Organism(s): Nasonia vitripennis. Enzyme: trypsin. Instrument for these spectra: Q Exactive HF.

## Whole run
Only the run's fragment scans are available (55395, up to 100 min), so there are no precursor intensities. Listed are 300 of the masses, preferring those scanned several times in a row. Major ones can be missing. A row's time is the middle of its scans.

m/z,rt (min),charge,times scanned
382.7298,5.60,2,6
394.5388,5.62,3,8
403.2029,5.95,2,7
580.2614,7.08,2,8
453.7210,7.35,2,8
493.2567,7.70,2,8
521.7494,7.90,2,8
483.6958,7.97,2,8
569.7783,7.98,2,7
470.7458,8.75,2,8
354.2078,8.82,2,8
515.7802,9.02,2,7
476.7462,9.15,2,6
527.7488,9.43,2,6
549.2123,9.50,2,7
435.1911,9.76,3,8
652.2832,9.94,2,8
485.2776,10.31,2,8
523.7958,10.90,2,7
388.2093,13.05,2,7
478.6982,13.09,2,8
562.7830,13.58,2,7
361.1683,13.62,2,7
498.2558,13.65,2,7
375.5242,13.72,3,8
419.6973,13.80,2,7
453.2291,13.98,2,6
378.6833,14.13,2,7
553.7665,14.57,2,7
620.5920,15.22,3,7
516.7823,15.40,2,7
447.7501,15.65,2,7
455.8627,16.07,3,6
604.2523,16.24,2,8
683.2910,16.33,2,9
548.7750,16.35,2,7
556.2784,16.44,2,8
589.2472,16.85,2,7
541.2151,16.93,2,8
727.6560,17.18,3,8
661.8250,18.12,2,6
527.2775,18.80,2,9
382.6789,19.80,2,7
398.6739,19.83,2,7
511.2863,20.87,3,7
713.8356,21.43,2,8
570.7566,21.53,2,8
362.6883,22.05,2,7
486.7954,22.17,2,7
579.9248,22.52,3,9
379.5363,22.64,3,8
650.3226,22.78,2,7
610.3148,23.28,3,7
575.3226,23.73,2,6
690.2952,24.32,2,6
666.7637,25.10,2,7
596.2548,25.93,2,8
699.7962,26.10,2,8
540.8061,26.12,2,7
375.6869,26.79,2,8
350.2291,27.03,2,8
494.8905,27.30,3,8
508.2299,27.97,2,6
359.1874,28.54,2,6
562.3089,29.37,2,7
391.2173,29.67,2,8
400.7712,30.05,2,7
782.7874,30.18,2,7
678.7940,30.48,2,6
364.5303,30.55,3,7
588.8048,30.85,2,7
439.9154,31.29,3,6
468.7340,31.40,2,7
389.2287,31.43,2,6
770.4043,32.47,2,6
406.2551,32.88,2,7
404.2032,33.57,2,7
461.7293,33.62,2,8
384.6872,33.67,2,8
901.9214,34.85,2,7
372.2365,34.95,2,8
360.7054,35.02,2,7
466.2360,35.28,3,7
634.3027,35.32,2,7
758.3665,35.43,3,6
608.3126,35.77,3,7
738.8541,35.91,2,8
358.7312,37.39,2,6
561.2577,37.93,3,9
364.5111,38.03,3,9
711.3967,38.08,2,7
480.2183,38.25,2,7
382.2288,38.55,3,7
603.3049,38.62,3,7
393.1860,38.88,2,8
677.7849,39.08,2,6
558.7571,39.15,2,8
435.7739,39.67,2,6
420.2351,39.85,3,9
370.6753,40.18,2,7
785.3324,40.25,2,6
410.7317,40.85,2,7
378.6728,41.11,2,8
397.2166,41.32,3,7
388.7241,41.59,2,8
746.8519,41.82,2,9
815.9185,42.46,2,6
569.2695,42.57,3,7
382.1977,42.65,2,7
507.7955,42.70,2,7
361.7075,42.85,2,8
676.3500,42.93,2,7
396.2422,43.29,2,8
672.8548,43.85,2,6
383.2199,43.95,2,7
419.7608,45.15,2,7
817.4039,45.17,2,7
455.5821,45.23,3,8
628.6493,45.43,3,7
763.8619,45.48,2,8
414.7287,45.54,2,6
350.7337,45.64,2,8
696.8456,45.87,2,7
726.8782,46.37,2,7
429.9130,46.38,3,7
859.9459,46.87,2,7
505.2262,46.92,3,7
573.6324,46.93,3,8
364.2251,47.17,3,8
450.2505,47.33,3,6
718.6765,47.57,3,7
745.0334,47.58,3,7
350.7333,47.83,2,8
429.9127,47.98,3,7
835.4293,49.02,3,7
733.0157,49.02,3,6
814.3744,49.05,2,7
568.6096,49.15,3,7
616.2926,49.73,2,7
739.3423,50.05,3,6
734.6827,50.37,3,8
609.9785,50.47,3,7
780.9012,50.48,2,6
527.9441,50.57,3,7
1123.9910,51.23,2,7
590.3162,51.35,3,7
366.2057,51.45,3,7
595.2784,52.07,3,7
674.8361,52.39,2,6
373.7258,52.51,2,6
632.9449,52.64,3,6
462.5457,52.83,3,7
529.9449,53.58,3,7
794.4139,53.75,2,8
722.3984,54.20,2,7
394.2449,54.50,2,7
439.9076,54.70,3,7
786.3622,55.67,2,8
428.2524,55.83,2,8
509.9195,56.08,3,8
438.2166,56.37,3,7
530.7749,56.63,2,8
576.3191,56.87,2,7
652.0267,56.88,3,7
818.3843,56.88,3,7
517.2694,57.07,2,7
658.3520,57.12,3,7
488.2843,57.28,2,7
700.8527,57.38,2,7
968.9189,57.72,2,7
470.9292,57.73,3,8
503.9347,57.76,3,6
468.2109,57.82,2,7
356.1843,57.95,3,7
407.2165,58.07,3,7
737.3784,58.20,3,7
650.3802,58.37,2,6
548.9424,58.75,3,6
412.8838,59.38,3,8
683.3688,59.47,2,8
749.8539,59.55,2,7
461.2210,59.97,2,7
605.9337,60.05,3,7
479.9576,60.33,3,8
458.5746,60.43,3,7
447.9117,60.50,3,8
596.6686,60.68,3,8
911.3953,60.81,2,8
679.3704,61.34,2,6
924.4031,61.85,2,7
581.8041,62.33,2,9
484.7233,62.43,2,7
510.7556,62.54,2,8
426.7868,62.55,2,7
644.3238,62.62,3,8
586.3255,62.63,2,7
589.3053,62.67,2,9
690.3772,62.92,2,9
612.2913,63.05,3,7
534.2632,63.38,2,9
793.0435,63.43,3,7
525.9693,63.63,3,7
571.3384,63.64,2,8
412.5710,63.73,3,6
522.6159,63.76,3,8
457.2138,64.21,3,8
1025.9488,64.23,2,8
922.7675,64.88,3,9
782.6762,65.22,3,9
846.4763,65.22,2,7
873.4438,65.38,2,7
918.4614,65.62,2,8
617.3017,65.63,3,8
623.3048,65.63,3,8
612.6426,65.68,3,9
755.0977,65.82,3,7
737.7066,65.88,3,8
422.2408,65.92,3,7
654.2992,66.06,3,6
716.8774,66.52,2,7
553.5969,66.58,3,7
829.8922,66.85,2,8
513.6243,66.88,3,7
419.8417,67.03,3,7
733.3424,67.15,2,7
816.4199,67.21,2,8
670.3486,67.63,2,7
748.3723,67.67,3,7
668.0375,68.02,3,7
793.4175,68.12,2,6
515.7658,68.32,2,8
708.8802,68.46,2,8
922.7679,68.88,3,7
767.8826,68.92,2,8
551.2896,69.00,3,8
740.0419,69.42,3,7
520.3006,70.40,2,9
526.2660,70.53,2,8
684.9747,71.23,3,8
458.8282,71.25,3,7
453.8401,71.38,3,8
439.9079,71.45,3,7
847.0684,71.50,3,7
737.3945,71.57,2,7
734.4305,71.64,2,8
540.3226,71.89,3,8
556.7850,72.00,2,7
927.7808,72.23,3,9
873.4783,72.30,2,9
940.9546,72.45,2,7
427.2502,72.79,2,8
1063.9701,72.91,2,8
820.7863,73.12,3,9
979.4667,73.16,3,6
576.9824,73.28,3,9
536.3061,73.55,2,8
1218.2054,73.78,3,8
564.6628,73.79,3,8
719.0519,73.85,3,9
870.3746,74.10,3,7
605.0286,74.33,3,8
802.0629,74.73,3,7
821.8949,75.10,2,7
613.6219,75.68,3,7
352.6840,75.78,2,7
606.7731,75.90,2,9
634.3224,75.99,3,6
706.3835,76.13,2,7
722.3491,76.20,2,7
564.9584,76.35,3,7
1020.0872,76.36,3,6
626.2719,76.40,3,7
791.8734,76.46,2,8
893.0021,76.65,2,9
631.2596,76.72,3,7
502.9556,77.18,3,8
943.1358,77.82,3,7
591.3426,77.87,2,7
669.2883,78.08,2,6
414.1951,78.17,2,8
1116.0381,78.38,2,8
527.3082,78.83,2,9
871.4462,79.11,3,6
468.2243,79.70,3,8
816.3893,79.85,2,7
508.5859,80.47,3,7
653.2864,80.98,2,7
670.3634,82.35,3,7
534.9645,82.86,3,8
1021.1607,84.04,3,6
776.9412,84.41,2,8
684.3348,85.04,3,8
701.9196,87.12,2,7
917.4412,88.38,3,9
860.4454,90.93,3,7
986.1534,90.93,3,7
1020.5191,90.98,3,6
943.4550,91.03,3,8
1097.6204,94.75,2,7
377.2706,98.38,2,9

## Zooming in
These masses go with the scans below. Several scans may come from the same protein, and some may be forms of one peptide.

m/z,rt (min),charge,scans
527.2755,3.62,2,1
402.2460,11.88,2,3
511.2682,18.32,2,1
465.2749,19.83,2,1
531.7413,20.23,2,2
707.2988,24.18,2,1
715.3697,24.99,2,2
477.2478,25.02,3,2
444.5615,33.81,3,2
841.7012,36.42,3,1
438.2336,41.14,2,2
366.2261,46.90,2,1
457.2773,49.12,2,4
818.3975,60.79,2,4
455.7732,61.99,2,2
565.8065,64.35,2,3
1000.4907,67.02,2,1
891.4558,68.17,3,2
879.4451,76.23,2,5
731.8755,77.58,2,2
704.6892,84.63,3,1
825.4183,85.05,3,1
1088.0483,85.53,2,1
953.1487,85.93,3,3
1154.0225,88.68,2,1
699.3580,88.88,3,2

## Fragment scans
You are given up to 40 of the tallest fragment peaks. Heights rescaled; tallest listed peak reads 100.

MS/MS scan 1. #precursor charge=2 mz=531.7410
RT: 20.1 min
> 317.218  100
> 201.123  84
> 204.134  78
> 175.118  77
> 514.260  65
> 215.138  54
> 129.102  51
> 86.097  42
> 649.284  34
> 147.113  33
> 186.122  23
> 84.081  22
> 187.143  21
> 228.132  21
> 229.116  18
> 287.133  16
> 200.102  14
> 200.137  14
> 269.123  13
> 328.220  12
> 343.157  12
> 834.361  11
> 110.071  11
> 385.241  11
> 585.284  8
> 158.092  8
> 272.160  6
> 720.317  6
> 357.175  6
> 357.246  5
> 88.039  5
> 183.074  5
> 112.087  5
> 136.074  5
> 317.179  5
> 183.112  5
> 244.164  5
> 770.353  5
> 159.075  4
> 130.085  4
Sequence: DINAPEEM[+15.9949]K (prob. 0.99)
Source protein: Eukaryotic translation initiation factor 3 subunit E (A0A7M7G5Q9)
Peak labels:
ion	m/z
Imm-K-NH3	84.081
Imm-L/I	86.097
a1	88.039
y1-H2O	129.102
y1-NH3	130.085
y1	147.113
a2	201.123
b2	229.116
b3	343.157
y5-CH4SO	585.284
y5	649.284
y6	720.317
y7	834.361

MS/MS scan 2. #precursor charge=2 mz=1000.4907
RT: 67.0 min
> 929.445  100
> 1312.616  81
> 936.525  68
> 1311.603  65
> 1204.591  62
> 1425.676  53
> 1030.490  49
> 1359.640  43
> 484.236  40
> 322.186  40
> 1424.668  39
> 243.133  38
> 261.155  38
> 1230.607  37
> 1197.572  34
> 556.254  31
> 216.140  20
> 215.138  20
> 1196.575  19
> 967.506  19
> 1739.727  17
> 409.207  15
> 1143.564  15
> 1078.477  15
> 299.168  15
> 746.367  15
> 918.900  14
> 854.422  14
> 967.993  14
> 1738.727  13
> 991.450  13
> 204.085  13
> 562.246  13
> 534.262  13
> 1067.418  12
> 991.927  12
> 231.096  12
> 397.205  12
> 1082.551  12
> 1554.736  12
Sequence: ANLENVESLTPSPNPDFR (prob. 0.90)
Source protein: Uncharacterized protein (100113530, A0A7M7M2Q3)
Peak labels:
ion	m/z
b3	299.168
y2	322.186
y4	534.262
y8	929.445
y9	1030.490
y10	1143.564
y11	1230.607
y12	1359.640
y14-H2O	1554.736

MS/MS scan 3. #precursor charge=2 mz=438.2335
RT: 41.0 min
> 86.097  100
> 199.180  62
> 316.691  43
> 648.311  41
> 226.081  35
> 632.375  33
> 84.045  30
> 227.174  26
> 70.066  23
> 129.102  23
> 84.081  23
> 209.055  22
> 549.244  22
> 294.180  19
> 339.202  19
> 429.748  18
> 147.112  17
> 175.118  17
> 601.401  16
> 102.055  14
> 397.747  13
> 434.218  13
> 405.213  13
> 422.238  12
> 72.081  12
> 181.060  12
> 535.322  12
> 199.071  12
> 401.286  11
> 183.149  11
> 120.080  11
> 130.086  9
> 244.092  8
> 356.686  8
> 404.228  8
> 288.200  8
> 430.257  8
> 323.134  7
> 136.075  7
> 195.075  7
Sequence: ENPLQFK (prob. 0.99)
Source protein: Moesin/ezrin/radixin homolog 1 (A0A7M7QC35)
Peak labels:
ion	m/z
Imm-P	70.066
Imm-E-H2O	84.045
Imm-K-NH3	84.081
Imm-L/I	86.097
a1	102.055
Imm-F	120.080
y1-H2O	129.102
y1-NH3	130.086
y1	147.112
b2-H2O	226.081
b2	244.092
y2	294.180
y5 2+	316.691
b3-H2O	323.134
int PLQ	339.202
y3-H2O	404.228
y3-NH3	405.213
y3	422.238
y4	535.322
y5	632.375

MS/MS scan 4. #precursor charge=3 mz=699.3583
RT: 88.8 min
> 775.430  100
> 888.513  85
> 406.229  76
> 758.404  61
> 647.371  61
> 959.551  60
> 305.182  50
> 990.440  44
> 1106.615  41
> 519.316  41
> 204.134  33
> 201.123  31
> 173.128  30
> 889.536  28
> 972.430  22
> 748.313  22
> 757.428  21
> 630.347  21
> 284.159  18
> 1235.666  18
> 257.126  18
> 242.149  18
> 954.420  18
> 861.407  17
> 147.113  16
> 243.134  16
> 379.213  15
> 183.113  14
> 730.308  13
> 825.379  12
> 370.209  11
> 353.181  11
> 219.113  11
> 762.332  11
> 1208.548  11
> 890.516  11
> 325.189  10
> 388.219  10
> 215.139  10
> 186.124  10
Sequence: VTTMDAELEFAIQQITTGK (prob. 0.99)
Source protein: Moesin/ezrin/radixin homolog 1 (A0A7M7QC35)
Peak labels:
ion	m/z
y1	147.113
a2	173.128
b2-H2O	183.113
y2-H2O	186.124
b2	201.123
y2	204.134
int IT	215.139
int FA	219.113
int IQ	242.149
int EL	243.134
int QQ	257.126
b3-H2O	284.159
y3	305.182
int IQQ	370.209
y7-H2O 2+	379.213
y7 2+	388.219
y4	406.229
y5	519.316
y6-NH3	630.347
y6	647.371
b7-H2O	730.308
b7	748.313
y7-NH3	758.404
y7	775.430
b8	861.407
y8	888.513
y9	959.551
b9-H2O	972.430
b9	990.440
y10	1106.615
b11	1208.548
y11	1235.666

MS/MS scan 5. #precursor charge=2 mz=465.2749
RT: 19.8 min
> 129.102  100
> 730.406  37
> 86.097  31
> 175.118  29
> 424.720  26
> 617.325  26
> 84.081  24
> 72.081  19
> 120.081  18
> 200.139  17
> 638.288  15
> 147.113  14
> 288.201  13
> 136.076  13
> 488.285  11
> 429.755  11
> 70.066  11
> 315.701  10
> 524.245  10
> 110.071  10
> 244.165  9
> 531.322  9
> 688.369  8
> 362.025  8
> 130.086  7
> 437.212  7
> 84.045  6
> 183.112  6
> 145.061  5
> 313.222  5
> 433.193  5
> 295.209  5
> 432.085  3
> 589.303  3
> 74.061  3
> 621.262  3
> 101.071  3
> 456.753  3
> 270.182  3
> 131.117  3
Sequence: AKLEAEIR (prob. 0.99)
Source protein: Moesin/ezrin/radixin homolog 1 (A0A7M7QC35)
Peak labels:
ion	m/z
Imm-E-H2O	84.045
Imm-K-NH3	84.081
Imm-L/I	86.097
y1	175.118
b2-NH3	183.112
b2	200.139
y2	288.201
b3-H2O	295.209
b3	313.222
y7 2+	429.755
y4	488.285
y5	617.325
y6	730.406

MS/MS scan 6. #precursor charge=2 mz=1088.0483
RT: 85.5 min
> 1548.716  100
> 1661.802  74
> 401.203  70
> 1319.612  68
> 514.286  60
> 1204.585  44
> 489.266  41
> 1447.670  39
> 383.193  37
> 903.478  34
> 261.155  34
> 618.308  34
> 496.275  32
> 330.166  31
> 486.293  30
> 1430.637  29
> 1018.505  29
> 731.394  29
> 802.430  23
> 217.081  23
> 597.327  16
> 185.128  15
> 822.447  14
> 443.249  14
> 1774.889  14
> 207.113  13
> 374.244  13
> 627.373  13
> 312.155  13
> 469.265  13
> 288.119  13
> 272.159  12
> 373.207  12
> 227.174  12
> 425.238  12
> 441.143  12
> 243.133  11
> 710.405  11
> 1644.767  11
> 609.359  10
Sequence: LASEILTQDWDTALEDINK (prob. 0.99)
Source protein: Eukaryotic translation initiation factor 3 subunit E (A0A7M7G5Q9)
Peak labels:
ion	m/z
b2	185.128
int SE	217.081
int IL	227.174
int EI	243.133
y2	261.155
b3	272.159
int ASE	288.119
int SEI-H2O	312.155
int SEI	330.166
a4	373.207
b4-H2O	383.193
b4	401.203
int SEIL	443.249
a5	486.293
y4	489.266
b5-H2O	496.275
b5	514.286
b6-H2O	609.359
y5	618.308
b6	627.373
b7-H2O	710.405
y6	731.394
y7	802.430
y8	903.478
y9	1018.505
y10	1204.585
y11	1319.612
y12-NH3	1430.637
y12	1447.670
y13	1548.716
y14-NH3	1644.767
y14	1661.802
y15	1774.889

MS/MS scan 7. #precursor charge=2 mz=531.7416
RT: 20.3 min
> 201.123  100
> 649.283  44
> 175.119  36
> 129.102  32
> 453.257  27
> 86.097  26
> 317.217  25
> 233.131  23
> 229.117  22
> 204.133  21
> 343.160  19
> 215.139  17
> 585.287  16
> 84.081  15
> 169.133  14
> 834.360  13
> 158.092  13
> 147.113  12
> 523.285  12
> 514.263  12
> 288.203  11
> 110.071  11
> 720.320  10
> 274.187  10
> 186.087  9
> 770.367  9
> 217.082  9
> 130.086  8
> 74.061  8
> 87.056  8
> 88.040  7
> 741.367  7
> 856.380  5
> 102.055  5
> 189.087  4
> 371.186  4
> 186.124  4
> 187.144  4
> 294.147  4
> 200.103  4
The same precursor as scan 1 and at about the same time. Shared peaks include that scan's b2, b3, y1, y5, y6 and y7.
Sequence: DINAPEEM[+15.9949]K (prob. 0.99)
Source protein: Eukaryotic translation initiation factor 3 subunit E (A0A7M7G5Q9)
Peak labels:
ion	m/z
Imm-K-NH3	84.081
Imm-L/I	86.097
Imm-N	87.056
a1	88.040
Imm-E	102.055
y1-H2O	129.102
y1-NH3	130.086
y1	147.113
int NA-CO	158.092
int NA	186.087
a2	201.123
b2	229.117
y2	294.147
b3	343.160
y5-CH4SO	585.287
y5	649.283
y6	720.320
y7-CH4SO	770.367
y7	834.360

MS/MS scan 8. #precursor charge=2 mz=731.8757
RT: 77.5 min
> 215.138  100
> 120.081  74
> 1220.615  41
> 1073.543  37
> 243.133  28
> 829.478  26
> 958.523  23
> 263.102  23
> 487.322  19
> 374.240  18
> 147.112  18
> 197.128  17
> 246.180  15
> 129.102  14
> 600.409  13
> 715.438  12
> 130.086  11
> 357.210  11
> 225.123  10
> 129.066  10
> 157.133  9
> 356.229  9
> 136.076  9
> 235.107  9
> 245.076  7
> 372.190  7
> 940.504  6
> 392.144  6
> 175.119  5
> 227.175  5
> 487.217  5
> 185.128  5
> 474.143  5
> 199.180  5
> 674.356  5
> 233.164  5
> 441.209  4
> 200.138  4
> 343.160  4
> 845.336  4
Sequence: EIFDENDLLQVK (prob. 0.99)
Source protein: Eukaryotic translation initiation factor 3 subunit E (A0A7M7G5Q9)
Peak labels:
ion	m/z
Imm-F	120.081
y1-H2O	129.102
y1-NH3	130.086
y1	147.112
int LL-CO	199.180
a2	215.138
b2-H2O	225.123
int LL	227.175
int FD-CO	235.107
b2	243.133
int DE	245.076
y2	246.180
int FD	263.102
int NDL	343.160
y3-H2O	356.229
y3-NH3	357.210
b3-H2O	372.190
y3	374.240
int FDE	392.144
int DEND	474.143
b4-H2O	487.217
y4	487.322
y5	600.409
y6	715.438
y7	829.478
b7-H2O	845.336
y8-H2O	940.504
y8	958.523
y9	1073.543
y10	1220.615

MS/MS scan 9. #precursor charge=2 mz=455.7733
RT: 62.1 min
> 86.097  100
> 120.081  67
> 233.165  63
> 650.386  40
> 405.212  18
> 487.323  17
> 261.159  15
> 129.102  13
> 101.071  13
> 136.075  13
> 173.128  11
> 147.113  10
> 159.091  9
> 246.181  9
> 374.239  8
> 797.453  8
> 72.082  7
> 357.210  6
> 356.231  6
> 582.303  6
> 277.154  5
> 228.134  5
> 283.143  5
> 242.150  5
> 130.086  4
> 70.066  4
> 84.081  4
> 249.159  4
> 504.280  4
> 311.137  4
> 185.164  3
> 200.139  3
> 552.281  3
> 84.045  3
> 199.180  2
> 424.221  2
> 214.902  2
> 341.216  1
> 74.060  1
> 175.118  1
Sequence: LFYLQVK (prob. 0.99)
Source protein: Moesin/ezrin/radixin homolog 1 (A0A7M7QC35)
Peak labels:
ion	m/z
Imm-V	72.082
Imm-Q-NH3	84.045
Imm-K-NH3	84.081
Imm-L/I	86.097
Imm-Q	101.071
Imm-F	120.081
y1-H2O	129.102
y1-NH3	130.086
Imm-Y	136.075
y1	147.113
int QV-CO	200.139
int QV	228.134
a2	233.165
int LQ	242.150
y2	246.181
int YL-CO	249.159
b2	261.159
int YL	277.154
int FY-CO	283.143
int FY	311.137
int LQV	341.216
y3-H2O	356.231
y3-NH3	357.210
y3	374.239
int YLQ	405.212
b3	424.221
y4	487.323
int YLQV	504.280
int FYLQ	552.281
y5	650.386
y6	797.453

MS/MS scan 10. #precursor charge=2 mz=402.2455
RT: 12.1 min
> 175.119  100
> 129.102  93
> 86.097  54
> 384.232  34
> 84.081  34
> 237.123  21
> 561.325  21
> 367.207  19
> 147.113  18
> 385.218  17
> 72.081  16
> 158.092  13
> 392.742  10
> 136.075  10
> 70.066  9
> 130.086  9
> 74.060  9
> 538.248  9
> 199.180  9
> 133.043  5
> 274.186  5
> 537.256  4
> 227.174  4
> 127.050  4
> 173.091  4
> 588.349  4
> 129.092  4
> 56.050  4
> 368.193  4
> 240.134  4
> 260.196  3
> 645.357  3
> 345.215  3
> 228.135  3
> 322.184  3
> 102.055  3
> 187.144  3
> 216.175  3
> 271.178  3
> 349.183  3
Sequence: unknown

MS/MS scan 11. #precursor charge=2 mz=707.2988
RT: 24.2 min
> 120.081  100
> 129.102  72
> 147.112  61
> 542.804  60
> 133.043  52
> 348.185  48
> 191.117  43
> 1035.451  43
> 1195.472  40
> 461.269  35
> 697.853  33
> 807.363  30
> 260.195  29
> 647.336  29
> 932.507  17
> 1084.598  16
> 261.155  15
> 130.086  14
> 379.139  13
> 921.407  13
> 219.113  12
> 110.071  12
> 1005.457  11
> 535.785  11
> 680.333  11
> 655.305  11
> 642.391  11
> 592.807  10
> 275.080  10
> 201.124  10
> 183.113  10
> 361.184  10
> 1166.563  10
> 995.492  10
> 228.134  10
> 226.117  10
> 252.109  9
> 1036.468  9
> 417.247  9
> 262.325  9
Sequence: FAC[+57.0215]NNC[+57.0215]GELSNK (prob. 0.99)
Source protein: Uncharacterized protein (100113530, A0A7M7M2Q3)
Peak labels:
ion	m/z
Imm-F	120.081
y1-H2O	129.102
y1-NH3	130.086
Imm-C(cam)	133.043
y1	147.112
int LS-H2O	183.113
a2	191.117
int LS	201.124
b2	219.113
y2	261.155
int C[+57.0215]N	275.080
y3	348.185
b3	379.139
y4	461.269
y6	647.336
y7	807.363
y8	921.407
y9	1035.451
y10	1195.472

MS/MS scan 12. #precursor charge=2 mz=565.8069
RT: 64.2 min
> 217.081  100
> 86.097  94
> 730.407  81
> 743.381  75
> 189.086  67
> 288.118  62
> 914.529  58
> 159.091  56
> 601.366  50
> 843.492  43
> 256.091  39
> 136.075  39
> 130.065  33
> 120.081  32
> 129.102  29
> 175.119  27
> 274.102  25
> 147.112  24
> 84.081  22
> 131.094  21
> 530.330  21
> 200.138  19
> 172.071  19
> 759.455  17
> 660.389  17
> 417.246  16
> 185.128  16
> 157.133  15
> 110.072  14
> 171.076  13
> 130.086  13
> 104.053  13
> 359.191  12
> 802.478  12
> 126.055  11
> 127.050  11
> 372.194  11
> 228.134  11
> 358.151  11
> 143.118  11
Sequence: SEALEALIER (prob. 0.99)
Source protein: Eukaryotic translation initiation factor 3 subunit E (A0A7M7G5Q9)
Peak labels:
ion	m/z
Imm-L/I	86.097
int AL-CO	157.133
y1	175.119
int AL	185.128
a2	189.086
b2	217.081
b3	288.118
y3	417.246
y4	530.330
y5	601.366
y6	730.407
y7	843.492
y8	914.529

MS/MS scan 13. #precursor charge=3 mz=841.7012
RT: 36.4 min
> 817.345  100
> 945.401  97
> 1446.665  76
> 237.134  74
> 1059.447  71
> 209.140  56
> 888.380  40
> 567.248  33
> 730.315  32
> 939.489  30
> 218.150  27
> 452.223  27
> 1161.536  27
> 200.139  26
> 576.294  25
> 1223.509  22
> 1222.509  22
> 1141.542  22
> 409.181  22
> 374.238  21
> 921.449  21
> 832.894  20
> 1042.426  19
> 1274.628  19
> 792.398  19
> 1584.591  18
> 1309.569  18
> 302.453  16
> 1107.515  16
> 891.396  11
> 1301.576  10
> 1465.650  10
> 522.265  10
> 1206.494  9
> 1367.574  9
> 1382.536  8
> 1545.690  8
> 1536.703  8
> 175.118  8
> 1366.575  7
Sequence: AKPQSSGPSVSDC[+57.0215]YNGASYDNYR (prob. 0.99)
Source protein: CS domain-containing protein (100120451, A0A7M7G635)
Peak labels:
ion	m/z
y1	175.118
b2	200.139
y6 2+	409.181
y3	452.223
y4	567.248
y5	730.315
y6	817.345
y7	888.380
b10	939.489
y8	945.401
y9-NH3	1042.426
y9	1059.447
b12	1141.542
y10	1222.509
y10 13C	1223.509
b13	1301.576
y11	1382.536
y13	1584.591
Likely also present: HVGDLGNVEADSDGVAK, 2+, precursor 841.90. Ions: y2 218.150, b2 237.134, y4 374.238, b5 522.265, y6 576.294, b8 792.398, y12 1161.536, b13 1309.569, b14 1366.575, y15 1446.665, b15 1465.650

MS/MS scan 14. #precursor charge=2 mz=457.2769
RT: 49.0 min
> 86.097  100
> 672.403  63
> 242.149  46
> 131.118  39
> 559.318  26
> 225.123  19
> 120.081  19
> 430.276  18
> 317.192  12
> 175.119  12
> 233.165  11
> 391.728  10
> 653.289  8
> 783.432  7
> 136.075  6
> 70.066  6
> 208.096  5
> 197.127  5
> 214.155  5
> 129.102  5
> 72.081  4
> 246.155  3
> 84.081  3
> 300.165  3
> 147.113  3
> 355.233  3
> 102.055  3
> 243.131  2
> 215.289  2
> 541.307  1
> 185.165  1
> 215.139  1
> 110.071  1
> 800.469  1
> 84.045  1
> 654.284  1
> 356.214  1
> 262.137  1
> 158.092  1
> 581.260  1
Sequence: LQLEIAAR (prob. 0.99)
Source protein: Moesin/ezrin/radixin homolog 1 (A0A7M7QC35)
Peak labels:
ion	m/z
Imm-E-H2O	84.045
Imm-L/I	86.097
Imm-E	102.055
y1-NH3	158.092
y1	175.119
a2	214.155
b2-NH3	225.123
b2	242.149
y2	246.155
y3-NH3	300.165
y3	317.192
b3	355.233
int LEI	356.214
y7-H2O 2+	391.728
y4	430.276
y5-H2O	541.307
y5	559.318
y6	672.403
y7-NH3	783.432

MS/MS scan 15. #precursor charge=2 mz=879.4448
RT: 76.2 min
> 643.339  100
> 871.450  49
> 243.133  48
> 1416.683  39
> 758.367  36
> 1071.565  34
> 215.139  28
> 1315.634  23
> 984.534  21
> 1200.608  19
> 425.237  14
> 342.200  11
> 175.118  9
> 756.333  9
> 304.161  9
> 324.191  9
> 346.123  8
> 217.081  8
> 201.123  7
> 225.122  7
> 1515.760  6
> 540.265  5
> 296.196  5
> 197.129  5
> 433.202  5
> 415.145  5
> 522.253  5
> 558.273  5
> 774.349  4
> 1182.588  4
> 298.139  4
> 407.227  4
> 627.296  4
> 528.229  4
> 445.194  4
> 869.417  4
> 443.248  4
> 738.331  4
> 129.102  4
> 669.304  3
Sequence: ELVTDESIIDPIEER (prob. 0.99)
Source protein: Moesin/ezrin/radixin homolog 1 (A0A7M7QC35)
Peak labels:
ion	m/z
y1	175.118
int VT	201.123
a2	215.139
int TD	217.081
b2-H2O	225.122
b2	243.133
y2	304.161
b3-H2O	324.191
b3	342.200
int TDE	346.123
b4-H2O	425.237
y3	433.202
b4	443.248
int VTDE	445.194
b5-H2O	540.265
b5	558.273
y5	643.339
b6-H2O	669.304
b7-H2O	756.333
y6	758.367
b7	774.349
b8-H2O	869.417
y7	871.450
y8	984.534
y9	1071.565
y10-H2O	1182.588
y10	1200.608
y11	1315.634
y12	1416.683
y13	1515.760

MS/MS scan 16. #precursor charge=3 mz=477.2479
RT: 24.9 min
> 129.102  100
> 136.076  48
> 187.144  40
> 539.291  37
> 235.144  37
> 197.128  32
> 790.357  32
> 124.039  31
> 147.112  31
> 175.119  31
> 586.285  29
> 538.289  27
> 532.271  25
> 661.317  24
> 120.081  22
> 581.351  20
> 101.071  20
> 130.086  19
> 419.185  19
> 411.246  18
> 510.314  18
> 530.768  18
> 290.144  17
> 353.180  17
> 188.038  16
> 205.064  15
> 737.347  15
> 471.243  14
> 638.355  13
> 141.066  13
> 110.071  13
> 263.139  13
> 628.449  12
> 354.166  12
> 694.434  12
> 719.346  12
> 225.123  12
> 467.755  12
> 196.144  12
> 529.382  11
Sequence: QLQAAKEELEDR (prob. 0.99)
Source protein: Moesin/ezrin/radixin homolog 1 (A0A7M7QC35)
Peak labels:
ion	m/z
a1	101.071
y1	175.119
b2-NH3	225.123
y2	290.144
b3-NH3	353.180
y3	419.185
parent-H2O 3+	471.243
y9 2+	530.768
y4	532.271
y10-NH3 2+	586.285
y5	661.317
y6	790.357

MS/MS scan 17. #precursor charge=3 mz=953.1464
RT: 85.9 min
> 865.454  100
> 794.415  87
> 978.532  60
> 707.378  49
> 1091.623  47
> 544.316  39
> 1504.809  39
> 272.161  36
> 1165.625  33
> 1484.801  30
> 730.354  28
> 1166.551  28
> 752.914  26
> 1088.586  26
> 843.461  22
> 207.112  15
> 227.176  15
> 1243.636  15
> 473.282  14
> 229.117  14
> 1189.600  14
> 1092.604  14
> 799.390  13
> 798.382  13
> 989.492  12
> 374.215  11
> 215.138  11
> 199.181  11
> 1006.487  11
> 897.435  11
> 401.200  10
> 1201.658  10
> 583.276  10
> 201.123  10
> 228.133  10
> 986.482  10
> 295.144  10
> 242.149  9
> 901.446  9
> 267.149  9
Sequence: SAILTDEIYC[+57.0215]PSETSVLLASYAVQAR (prob. 0.90)
Source protein: Moesin/ezrin/radixin homolog 1 (A0A7M7QC35)
Peak labels:
ion	m/z
int IL-CO	199.181
int LT	215.138
int IL	227.176
int VQ	228.133
b3	272.161
y3	374.215
y4	473.282
y5	544.316
y6	707.378
b7	730.354
y7	794.415
b8	843.461
y8	865.454
y9	978.532
y10	1091.623
b10	1166.551

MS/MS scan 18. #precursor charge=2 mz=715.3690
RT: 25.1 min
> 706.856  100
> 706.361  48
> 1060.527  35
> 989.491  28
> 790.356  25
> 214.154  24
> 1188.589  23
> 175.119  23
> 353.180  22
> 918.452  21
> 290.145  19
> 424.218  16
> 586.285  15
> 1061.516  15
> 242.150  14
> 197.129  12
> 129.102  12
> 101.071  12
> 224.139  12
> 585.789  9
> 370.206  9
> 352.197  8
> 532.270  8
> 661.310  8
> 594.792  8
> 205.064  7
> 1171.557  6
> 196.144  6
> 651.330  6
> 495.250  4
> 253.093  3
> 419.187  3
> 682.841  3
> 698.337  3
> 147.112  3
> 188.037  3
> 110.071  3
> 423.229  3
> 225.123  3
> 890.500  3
The same neutral mass as scan 16, in a different charge state and at about the same time. Shared peaks include scan 16's y1, y2, y3, y4, y5 and y6.
Sequence: QLQAAKEELEDR (prob. 0.99)
Source protein: Moesin/ezrin/radixin homolog 1 (A0A7M7QC35)
Peak labels:
ion	m/z
a1	101.071
y1	175.119
a2	214.154
b2-H2O	224.139
b2-NH3	225.123
b2	242.150
y2	290.145
b3-H2O	352.197
b3-NH3	353.180
b3	370.206
y3	419.187
b4-H2O	423.229
b4-NH3	424.218
y8 2+	495.250
y4	532.270
y10-H2O 2+	585.789
y10-NH3 2+	586.285
y10 2+	594.792
y11 2+	651.330
y5	661.310
parent-H2O 2+	706.361
parent-NH3 2+	706.856
y6	790.356
y7	918.452
y8	989.491
y9	1060.527
y10-NH3	1171.557
y10	1188.589

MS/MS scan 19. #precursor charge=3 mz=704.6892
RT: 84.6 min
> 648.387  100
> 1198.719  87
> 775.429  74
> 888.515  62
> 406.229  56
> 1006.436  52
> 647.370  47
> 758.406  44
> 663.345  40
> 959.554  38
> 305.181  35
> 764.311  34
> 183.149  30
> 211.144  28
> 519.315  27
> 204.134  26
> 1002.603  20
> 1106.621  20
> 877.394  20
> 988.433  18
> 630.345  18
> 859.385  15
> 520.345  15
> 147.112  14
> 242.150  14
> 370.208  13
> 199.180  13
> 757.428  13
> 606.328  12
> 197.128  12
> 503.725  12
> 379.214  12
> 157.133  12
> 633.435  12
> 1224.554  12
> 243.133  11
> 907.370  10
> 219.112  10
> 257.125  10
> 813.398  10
Compared with scan 4, this peptide measures about 15.99 Da heavier. The peaks in common include scan 4's y3, y4, y5, y6, y7, y8, y9 and y10. Shifted by that mass: scan 4's b7 to 764.311, b8 to 877.394, b9 to 1006.436, b11 to 1224.554.
Sequence: VTTM[+15.9949]DAELEFAIQQITTGK (prob. 0.99)
Source protein: Moesin/ezrin/radixin homolog 1 (A0A7M7QC35)
Peak labels:
ion	m/z
y1	147.112
y2	204.134
int FA	219.112
int IQ	242.150
int EL	243.133
int QQ	257.125
y3	305.181
int IQQ	370.208
y7-H2O 2+	379.214
y4	406.229
y5	519.315
y6-NH3	630.345
y6	647.370
y7-H2O	757.428
y7-NH3	758.406
b7	764.311
y7	775.429
b8-CH4SO	813.398
b8-H2O	859.385
b8	877.394
y8	888.515
y9	959.554
b9-H2O	988.433
b9	1006.436
y10	1106.621
b11	1224.554
Likely also present: LPPVLILGPFGTGK, 2+, precursor 704.93. Ions: b2 211.144, b5 520.345, b6 633.435, y7 663.345, y12 1198.719

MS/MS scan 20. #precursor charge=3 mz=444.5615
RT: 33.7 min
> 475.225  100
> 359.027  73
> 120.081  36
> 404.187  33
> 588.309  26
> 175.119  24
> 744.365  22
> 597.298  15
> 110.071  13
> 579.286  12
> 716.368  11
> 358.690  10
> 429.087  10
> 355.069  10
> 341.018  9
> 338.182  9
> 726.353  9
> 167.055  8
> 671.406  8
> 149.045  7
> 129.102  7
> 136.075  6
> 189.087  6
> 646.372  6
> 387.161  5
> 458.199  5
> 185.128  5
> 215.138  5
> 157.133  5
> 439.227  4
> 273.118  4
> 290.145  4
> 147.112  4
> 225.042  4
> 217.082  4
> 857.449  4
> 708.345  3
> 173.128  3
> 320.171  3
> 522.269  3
Sequence: SIHTTGFLANDR (prob. 0.99)
Source protein: Moesin/ezrin/radixin homolog 1 (A0A7M7QC35)
Peak labels:
ion	m/z
Imm-H	110.071
Imm-F	120.081
int LA-CO	157.133
a2	173.128
y1	175.119
int LA	185.128
y2-NH3	273.118
y2	290.145
b3-H2O	320.171
b3	338.182
y3-NH3	387.161
y3	404.187
b4	439.227
y4-NH3	458.199
y4	475.225
b5-H2O	522.269
b11 2+	579.286
y5	588.309
b6	597.298
a7	716.368
b7-H2O	726.353
b7	744.365
b8	857.449

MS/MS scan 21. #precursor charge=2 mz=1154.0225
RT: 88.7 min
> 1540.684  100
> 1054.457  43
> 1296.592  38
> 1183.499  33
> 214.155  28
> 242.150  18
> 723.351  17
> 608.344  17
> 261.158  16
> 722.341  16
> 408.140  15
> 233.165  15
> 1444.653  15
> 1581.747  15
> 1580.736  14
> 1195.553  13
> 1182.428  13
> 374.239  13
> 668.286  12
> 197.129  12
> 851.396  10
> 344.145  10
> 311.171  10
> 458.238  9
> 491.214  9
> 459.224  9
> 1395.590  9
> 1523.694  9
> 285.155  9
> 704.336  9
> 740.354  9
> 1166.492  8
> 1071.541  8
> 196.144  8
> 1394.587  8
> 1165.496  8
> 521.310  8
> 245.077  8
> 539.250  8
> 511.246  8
Sequence: FLYDEVPGFQMEMMDDLVK (prob. 0.90)
Source protein: Eukaryotic translation initiation factor 3 subunit E (A0A7M7G5Q9)
Peak labels:
ion	m/z
a2	233.165
b2	261.158
int DEV	344.145
int YDE	408.140
b4	539.250
b5	668.286
y7	851.396
y13	1540.684

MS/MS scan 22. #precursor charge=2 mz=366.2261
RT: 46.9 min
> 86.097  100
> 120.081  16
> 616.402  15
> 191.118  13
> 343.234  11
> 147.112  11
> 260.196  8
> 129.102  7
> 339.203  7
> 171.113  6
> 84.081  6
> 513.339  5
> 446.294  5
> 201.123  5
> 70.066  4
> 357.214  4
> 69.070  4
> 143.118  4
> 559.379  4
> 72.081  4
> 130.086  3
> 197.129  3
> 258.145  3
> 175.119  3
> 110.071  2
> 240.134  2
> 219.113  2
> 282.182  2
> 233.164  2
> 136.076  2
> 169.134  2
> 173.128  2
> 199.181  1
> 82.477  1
Sequence: AFGIPVK (prob. 0.75)
Source protein: Cyclin-dependent kinase 5 homolog (A0A7M6W8E1), if the peptide is right
Peak labels:
ion	m/z
Imm-P	70.066
Imm-V	72.081
Imm-K-NH3	84.081
Imm-L/I	86.097
Imm-F	120.081
y1-H2O	129.102
y1-NH3	130.086
int GI-CO	143.118
y1	147.112
int PV-CO	169.134
int GI	171.113
a2	191.118
int PV	197.129
b2	219.113
y3	343.234
parent-H2O 2+	357.214
y5	513.339

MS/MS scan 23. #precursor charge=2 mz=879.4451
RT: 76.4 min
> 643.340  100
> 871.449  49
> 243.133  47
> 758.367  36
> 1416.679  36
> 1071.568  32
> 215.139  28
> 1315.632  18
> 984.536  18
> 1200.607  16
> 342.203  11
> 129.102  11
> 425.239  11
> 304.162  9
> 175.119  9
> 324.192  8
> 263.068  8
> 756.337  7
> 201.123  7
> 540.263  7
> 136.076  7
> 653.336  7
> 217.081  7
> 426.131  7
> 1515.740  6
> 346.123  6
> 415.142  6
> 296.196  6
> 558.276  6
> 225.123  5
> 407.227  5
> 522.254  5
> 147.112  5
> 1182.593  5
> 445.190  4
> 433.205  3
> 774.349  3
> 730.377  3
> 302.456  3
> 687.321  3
The same precursor as scan 15 and at about the same time. The peaks in common include scan 15's y6, y7, y8, y9, y10, y11, y12 and y13.
Sequence: ELVTDESIIDPIEER (prob. 0.99)
Source protein: Moesin/ezrin/radixin homolog 1 (A0A7M7QC35)
Peak labels:
ion	m/z
y1	175.119
int VT	201.123
a2	215.139
int TD	217.081
b2-H2O	225.123
b2	243.133
y2	304.162
b3-H2O	324.192
b3	342.203
int TDE	346.123
b4-H2O	425.239
y3	433.205
int VTDE	445.190
b5-H2O	540.263
b5	558.276
y5	643.340
b6	687.321
b7-H2O	756.337
y6	758.367
b7	774.349
y7	871.449
y8	984.536
y9	1071.568
y10-H2O	1182.593
y10	1200.607
y11	1315.632
y12	1416.679
y13	1515.740

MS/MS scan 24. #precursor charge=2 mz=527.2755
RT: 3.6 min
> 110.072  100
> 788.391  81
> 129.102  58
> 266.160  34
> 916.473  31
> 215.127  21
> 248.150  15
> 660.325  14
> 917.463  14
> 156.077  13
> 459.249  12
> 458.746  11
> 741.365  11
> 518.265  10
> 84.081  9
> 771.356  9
Sequence: HKQEEVQR (prob. 0.90)
Source protein: Moesin/ezrin/radixin homolog 1 (A0A7M7QC35)
Peak labels:
ion	m/z
Imm-K-NH3	84.081
Imm-H	110.072
b2-H2O	248.150
b2	266.160
y7 2+	458.746
y7 2+ 13C	459.249
parent-H2O 2+	518.265
y5	660.325
y6-NH3	771.356
y6	788.391
y7	916.473

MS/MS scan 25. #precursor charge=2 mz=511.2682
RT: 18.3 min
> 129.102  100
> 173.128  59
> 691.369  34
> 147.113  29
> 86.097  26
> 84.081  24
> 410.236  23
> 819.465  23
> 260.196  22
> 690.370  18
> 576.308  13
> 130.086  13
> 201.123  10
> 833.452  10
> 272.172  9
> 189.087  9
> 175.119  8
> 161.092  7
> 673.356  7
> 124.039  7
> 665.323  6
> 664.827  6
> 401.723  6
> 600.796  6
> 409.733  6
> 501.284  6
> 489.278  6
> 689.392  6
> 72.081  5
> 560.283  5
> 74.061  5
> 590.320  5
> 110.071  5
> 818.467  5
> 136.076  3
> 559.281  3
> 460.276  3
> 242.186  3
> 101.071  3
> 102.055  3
Sequence: TSGSLSGSVAR (prob. 0.99)
Source protein: BET1 homolog (100114541, A0A7M7IYV9)
Peak labels:
ion	m/z
Imm-V	72.081
a1	74.061
Imm-L/I	86.097
a2	161.092
y1	175.119
b2	189.087
y5	489.278
y6-NH3	559.281
y6	576.308
y7	689.392
y9	833.452

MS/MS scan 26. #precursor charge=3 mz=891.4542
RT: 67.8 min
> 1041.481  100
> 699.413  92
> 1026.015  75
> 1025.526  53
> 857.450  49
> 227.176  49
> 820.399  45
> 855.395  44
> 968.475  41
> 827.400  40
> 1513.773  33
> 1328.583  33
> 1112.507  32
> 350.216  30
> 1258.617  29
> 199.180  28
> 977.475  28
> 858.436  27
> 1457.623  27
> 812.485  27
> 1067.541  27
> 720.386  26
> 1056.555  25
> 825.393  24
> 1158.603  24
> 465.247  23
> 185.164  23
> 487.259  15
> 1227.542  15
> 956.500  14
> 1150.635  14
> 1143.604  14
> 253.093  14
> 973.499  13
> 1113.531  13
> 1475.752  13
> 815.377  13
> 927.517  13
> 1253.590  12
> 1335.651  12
Sequence: no reliable match
A peptide near this m/z would explain some peaks: VIHDNFEIVEGLM[+15.9949]TTVHATTATQK, 3+, precursor 891.12. Ions: b3 350.216, b4 465.247, y7 720.386, b7 855.395, y8 857.450, y14 1475.752

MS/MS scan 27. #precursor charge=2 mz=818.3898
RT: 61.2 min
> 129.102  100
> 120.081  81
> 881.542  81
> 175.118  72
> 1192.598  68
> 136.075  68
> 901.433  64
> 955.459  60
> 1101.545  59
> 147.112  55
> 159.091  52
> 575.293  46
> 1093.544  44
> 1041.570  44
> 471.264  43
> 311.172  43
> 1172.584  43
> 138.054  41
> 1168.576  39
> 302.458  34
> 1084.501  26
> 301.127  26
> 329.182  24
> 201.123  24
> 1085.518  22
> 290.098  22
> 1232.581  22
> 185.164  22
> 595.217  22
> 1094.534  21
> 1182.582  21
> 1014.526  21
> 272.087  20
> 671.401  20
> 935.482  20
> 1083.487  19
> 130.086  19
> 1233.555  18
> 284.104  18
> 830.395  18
Sequence: WNYASLAEETPAQR (prob. 0.99)
Source protein: Uncharacterized protein (100113530, A0A7M7M2Q3)
Peak labels:
ion	m/z
Imm-Y	136.075
Imm-W	159.091
y1	175.118
b2-NH3	284.104
b2	301.127
y4	471.264
y7	830.395
y8	901.433
y9	1014.526
y10	1101.545
y11	1172.584
Likely also present: AM[+15.9949]DNFC[+57.0215]PLGPAVVTK, 2+, precursor 818.40. Ions: y1 147.112, b5 595.217, y7 671.401, y9 881.542, y10 1041.570

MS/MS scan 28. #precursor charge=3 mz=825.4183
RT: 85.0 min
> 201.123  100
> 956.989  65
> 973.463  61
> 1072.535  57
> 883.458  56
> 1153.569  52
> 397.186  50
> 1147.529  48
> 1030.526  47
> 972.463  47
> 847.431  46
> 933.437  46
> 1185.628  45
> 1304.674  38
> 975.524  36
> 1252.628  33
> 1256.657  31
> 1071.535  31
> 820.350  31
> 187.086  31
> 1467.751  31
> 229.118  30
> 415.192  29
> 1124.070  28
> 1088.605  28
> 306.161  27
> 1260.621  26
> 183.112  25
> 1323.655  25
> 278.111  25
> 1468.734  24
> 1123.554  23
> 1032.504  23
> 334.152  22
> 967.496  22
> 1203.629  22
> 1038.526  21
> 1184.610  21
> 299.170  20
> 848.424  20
Sequence: EVWFFGLQYTDIKGDQTWIK (prob. 0.99)
Source protein: Moesin/ezrin/radixin homolog 1 (A0A7M7QC35)
Peak labels:
ion	m/z
a2	201.123
b2	229.118
int GLQ	299.170
int WF-CO	306.161
int WF	334.152
b3-H2O	397.186
b3	415.192
y7	847.431
y15 2+	883.458
y16 2+	956.989
y8	975.524
y17 2+	1030.526
y9	1088.605
y18 2+	1123.554
y10-H2O	1185.628
y10	1203.629
y11	1304.674
y12	1467.751

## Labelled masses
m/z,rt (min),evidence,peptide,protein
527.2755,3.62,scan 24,HKQEEVQR,Moesin/ezrin/radixin homolog 1 (A0A7M7QC35)
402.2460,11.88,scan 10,unassigned,-
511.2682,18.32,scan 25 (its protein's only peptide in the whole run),TSGSLSGSVAR,BET1 homolog (A0A7M7IYV9) (rests on one peptide)
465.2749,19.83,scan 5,AKLEAEIR,Moesin/ezrin/radixin homolog 1 (A0A7M7QC35)
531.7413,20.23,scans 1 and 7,DINAPEEM[+15.9949]K,Eukaryotic translation initiation factor 3 subunit E (A0A7M7G5Q9)
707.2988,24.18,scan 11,FAC[+57.0215]NNC[+57.0215]GELSNK,Uncharacterized protein (A0A7M7M2Q3)
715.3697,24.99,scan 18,QLQAAKEELEDR,Moesin/ezrin/radixin homolog 1 (A0A7M7QC35)
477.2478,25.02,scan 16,QLQAAKEELEDR,Moesin/ezrin/radixin homolog 1 (A0A7M7QC35)
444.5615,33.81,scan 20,SIHTTGFLANDR,Moesin/ezrin/radixin homolog 1 (A0A7M7QC35)
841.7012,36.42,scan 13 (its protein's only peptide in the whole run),AKPQSSGPSVSDC[+57.0215]YNGASYDNYR,CS domain-containing protein (A0A7M7G635) (rests on one peptide)
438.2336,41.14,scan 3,ENPLQFK,Moesin/ezrin/radixin homolog 1 (A0A7M7QC35)
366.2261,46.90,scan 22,AFGIPVK (uncertain),"Cyclin-dependent kinase 5 homolog (A0A7M6W8E1), if the peptide is right"
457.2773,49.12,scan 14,LQLEIAAR,Moesin/ezrin/radixin homolog 1 (A0A7M7QC35)
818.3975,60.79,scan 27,WNYASLAEETPAQR,Uncharacterized protein (A0A7M7M2Q3)
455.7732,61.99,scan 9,LFYLQVK,Moesin/ezrin/radixin homolog 1 (A0A7M7QC35)
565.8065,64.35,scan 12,SEALEALIER,Eukaryotic translation initiation factor 3 subunit E (A0A7M7G5Q9)
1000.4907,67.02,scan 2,ANLENVESLTPSPNPDFR,Uncharacterized protein (A0A7M7M2Q3)
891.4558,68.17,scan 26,unassigned,-
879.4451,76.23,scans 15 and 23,ELVTDESIIDPIEER,Moesin/ezrin/radixin homolog 1 (A0A7M7QC35)
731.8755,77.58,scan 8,EIFDENDLLQVK,Eukaryotic translation initiation factor 3 subunit E (A0A7M7G5Q9)
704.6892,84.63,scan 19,VTTM[+15.9949]DAELEFAIQQITTGK,Moesin/ezrin/radixin homolog 1 (A0A7M7QC35)
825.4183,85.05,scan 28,EVWFFGLQYTDIKGDQTWIK,Moesin/ezrin/radixin homolog 1 (A0A7M7QC35)
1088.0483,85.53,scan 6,LASEILTQDWDTALEDINK,Eukaryotic translation initiation factor 3 subunit E (A0A7M7G5Q9)
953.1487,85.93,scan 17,SAILTDEIYC[+57.0215]PSETSVLLASYAVQAR,Moesin/ezrin/radixin homolog 1 (A0A7M7QC35)
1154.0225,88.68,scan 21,FLYDEVPGFQMEMMDDLVK,Eukaryotic translation initiation factor 3 subunit E (A0A7M7G5Q9)
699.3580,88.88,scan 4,VTTMDAELEFAIQQITTGK,Moesin/ezrin/radixin homolog 1 (A0A7M7QC35)

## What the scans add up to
- Scans 1, 6, 7, 8, 12 and 21: 5 peptides of Eukaryotic translation initiation factor 3 subunit E (A0A7M7G5Q9). These scans cover residues 30-41, 64-72, 117-135, 175-193 and 415-424 of its 438 residues.
- Scans 2, 11 and 27: 3 peptides of Uncharacterized protein (100113530, A0A7M7M2Q3). These scans cover residues 10-27 and 32-57 of its 162 residues.
- Scans 3, 4, 5, 9, 14, 15, 16, 17, 18, 19, 20, 23, 24 and 28: 11 peptides of Moesin/ezrin/radixin homolog 1 (A0A7M7QC35). These scans cover residues 12-30, 44-63, 76-82, 104-136, 143-154, 326-333, 377-388, 411-426 and 492-506 of its 575 residues.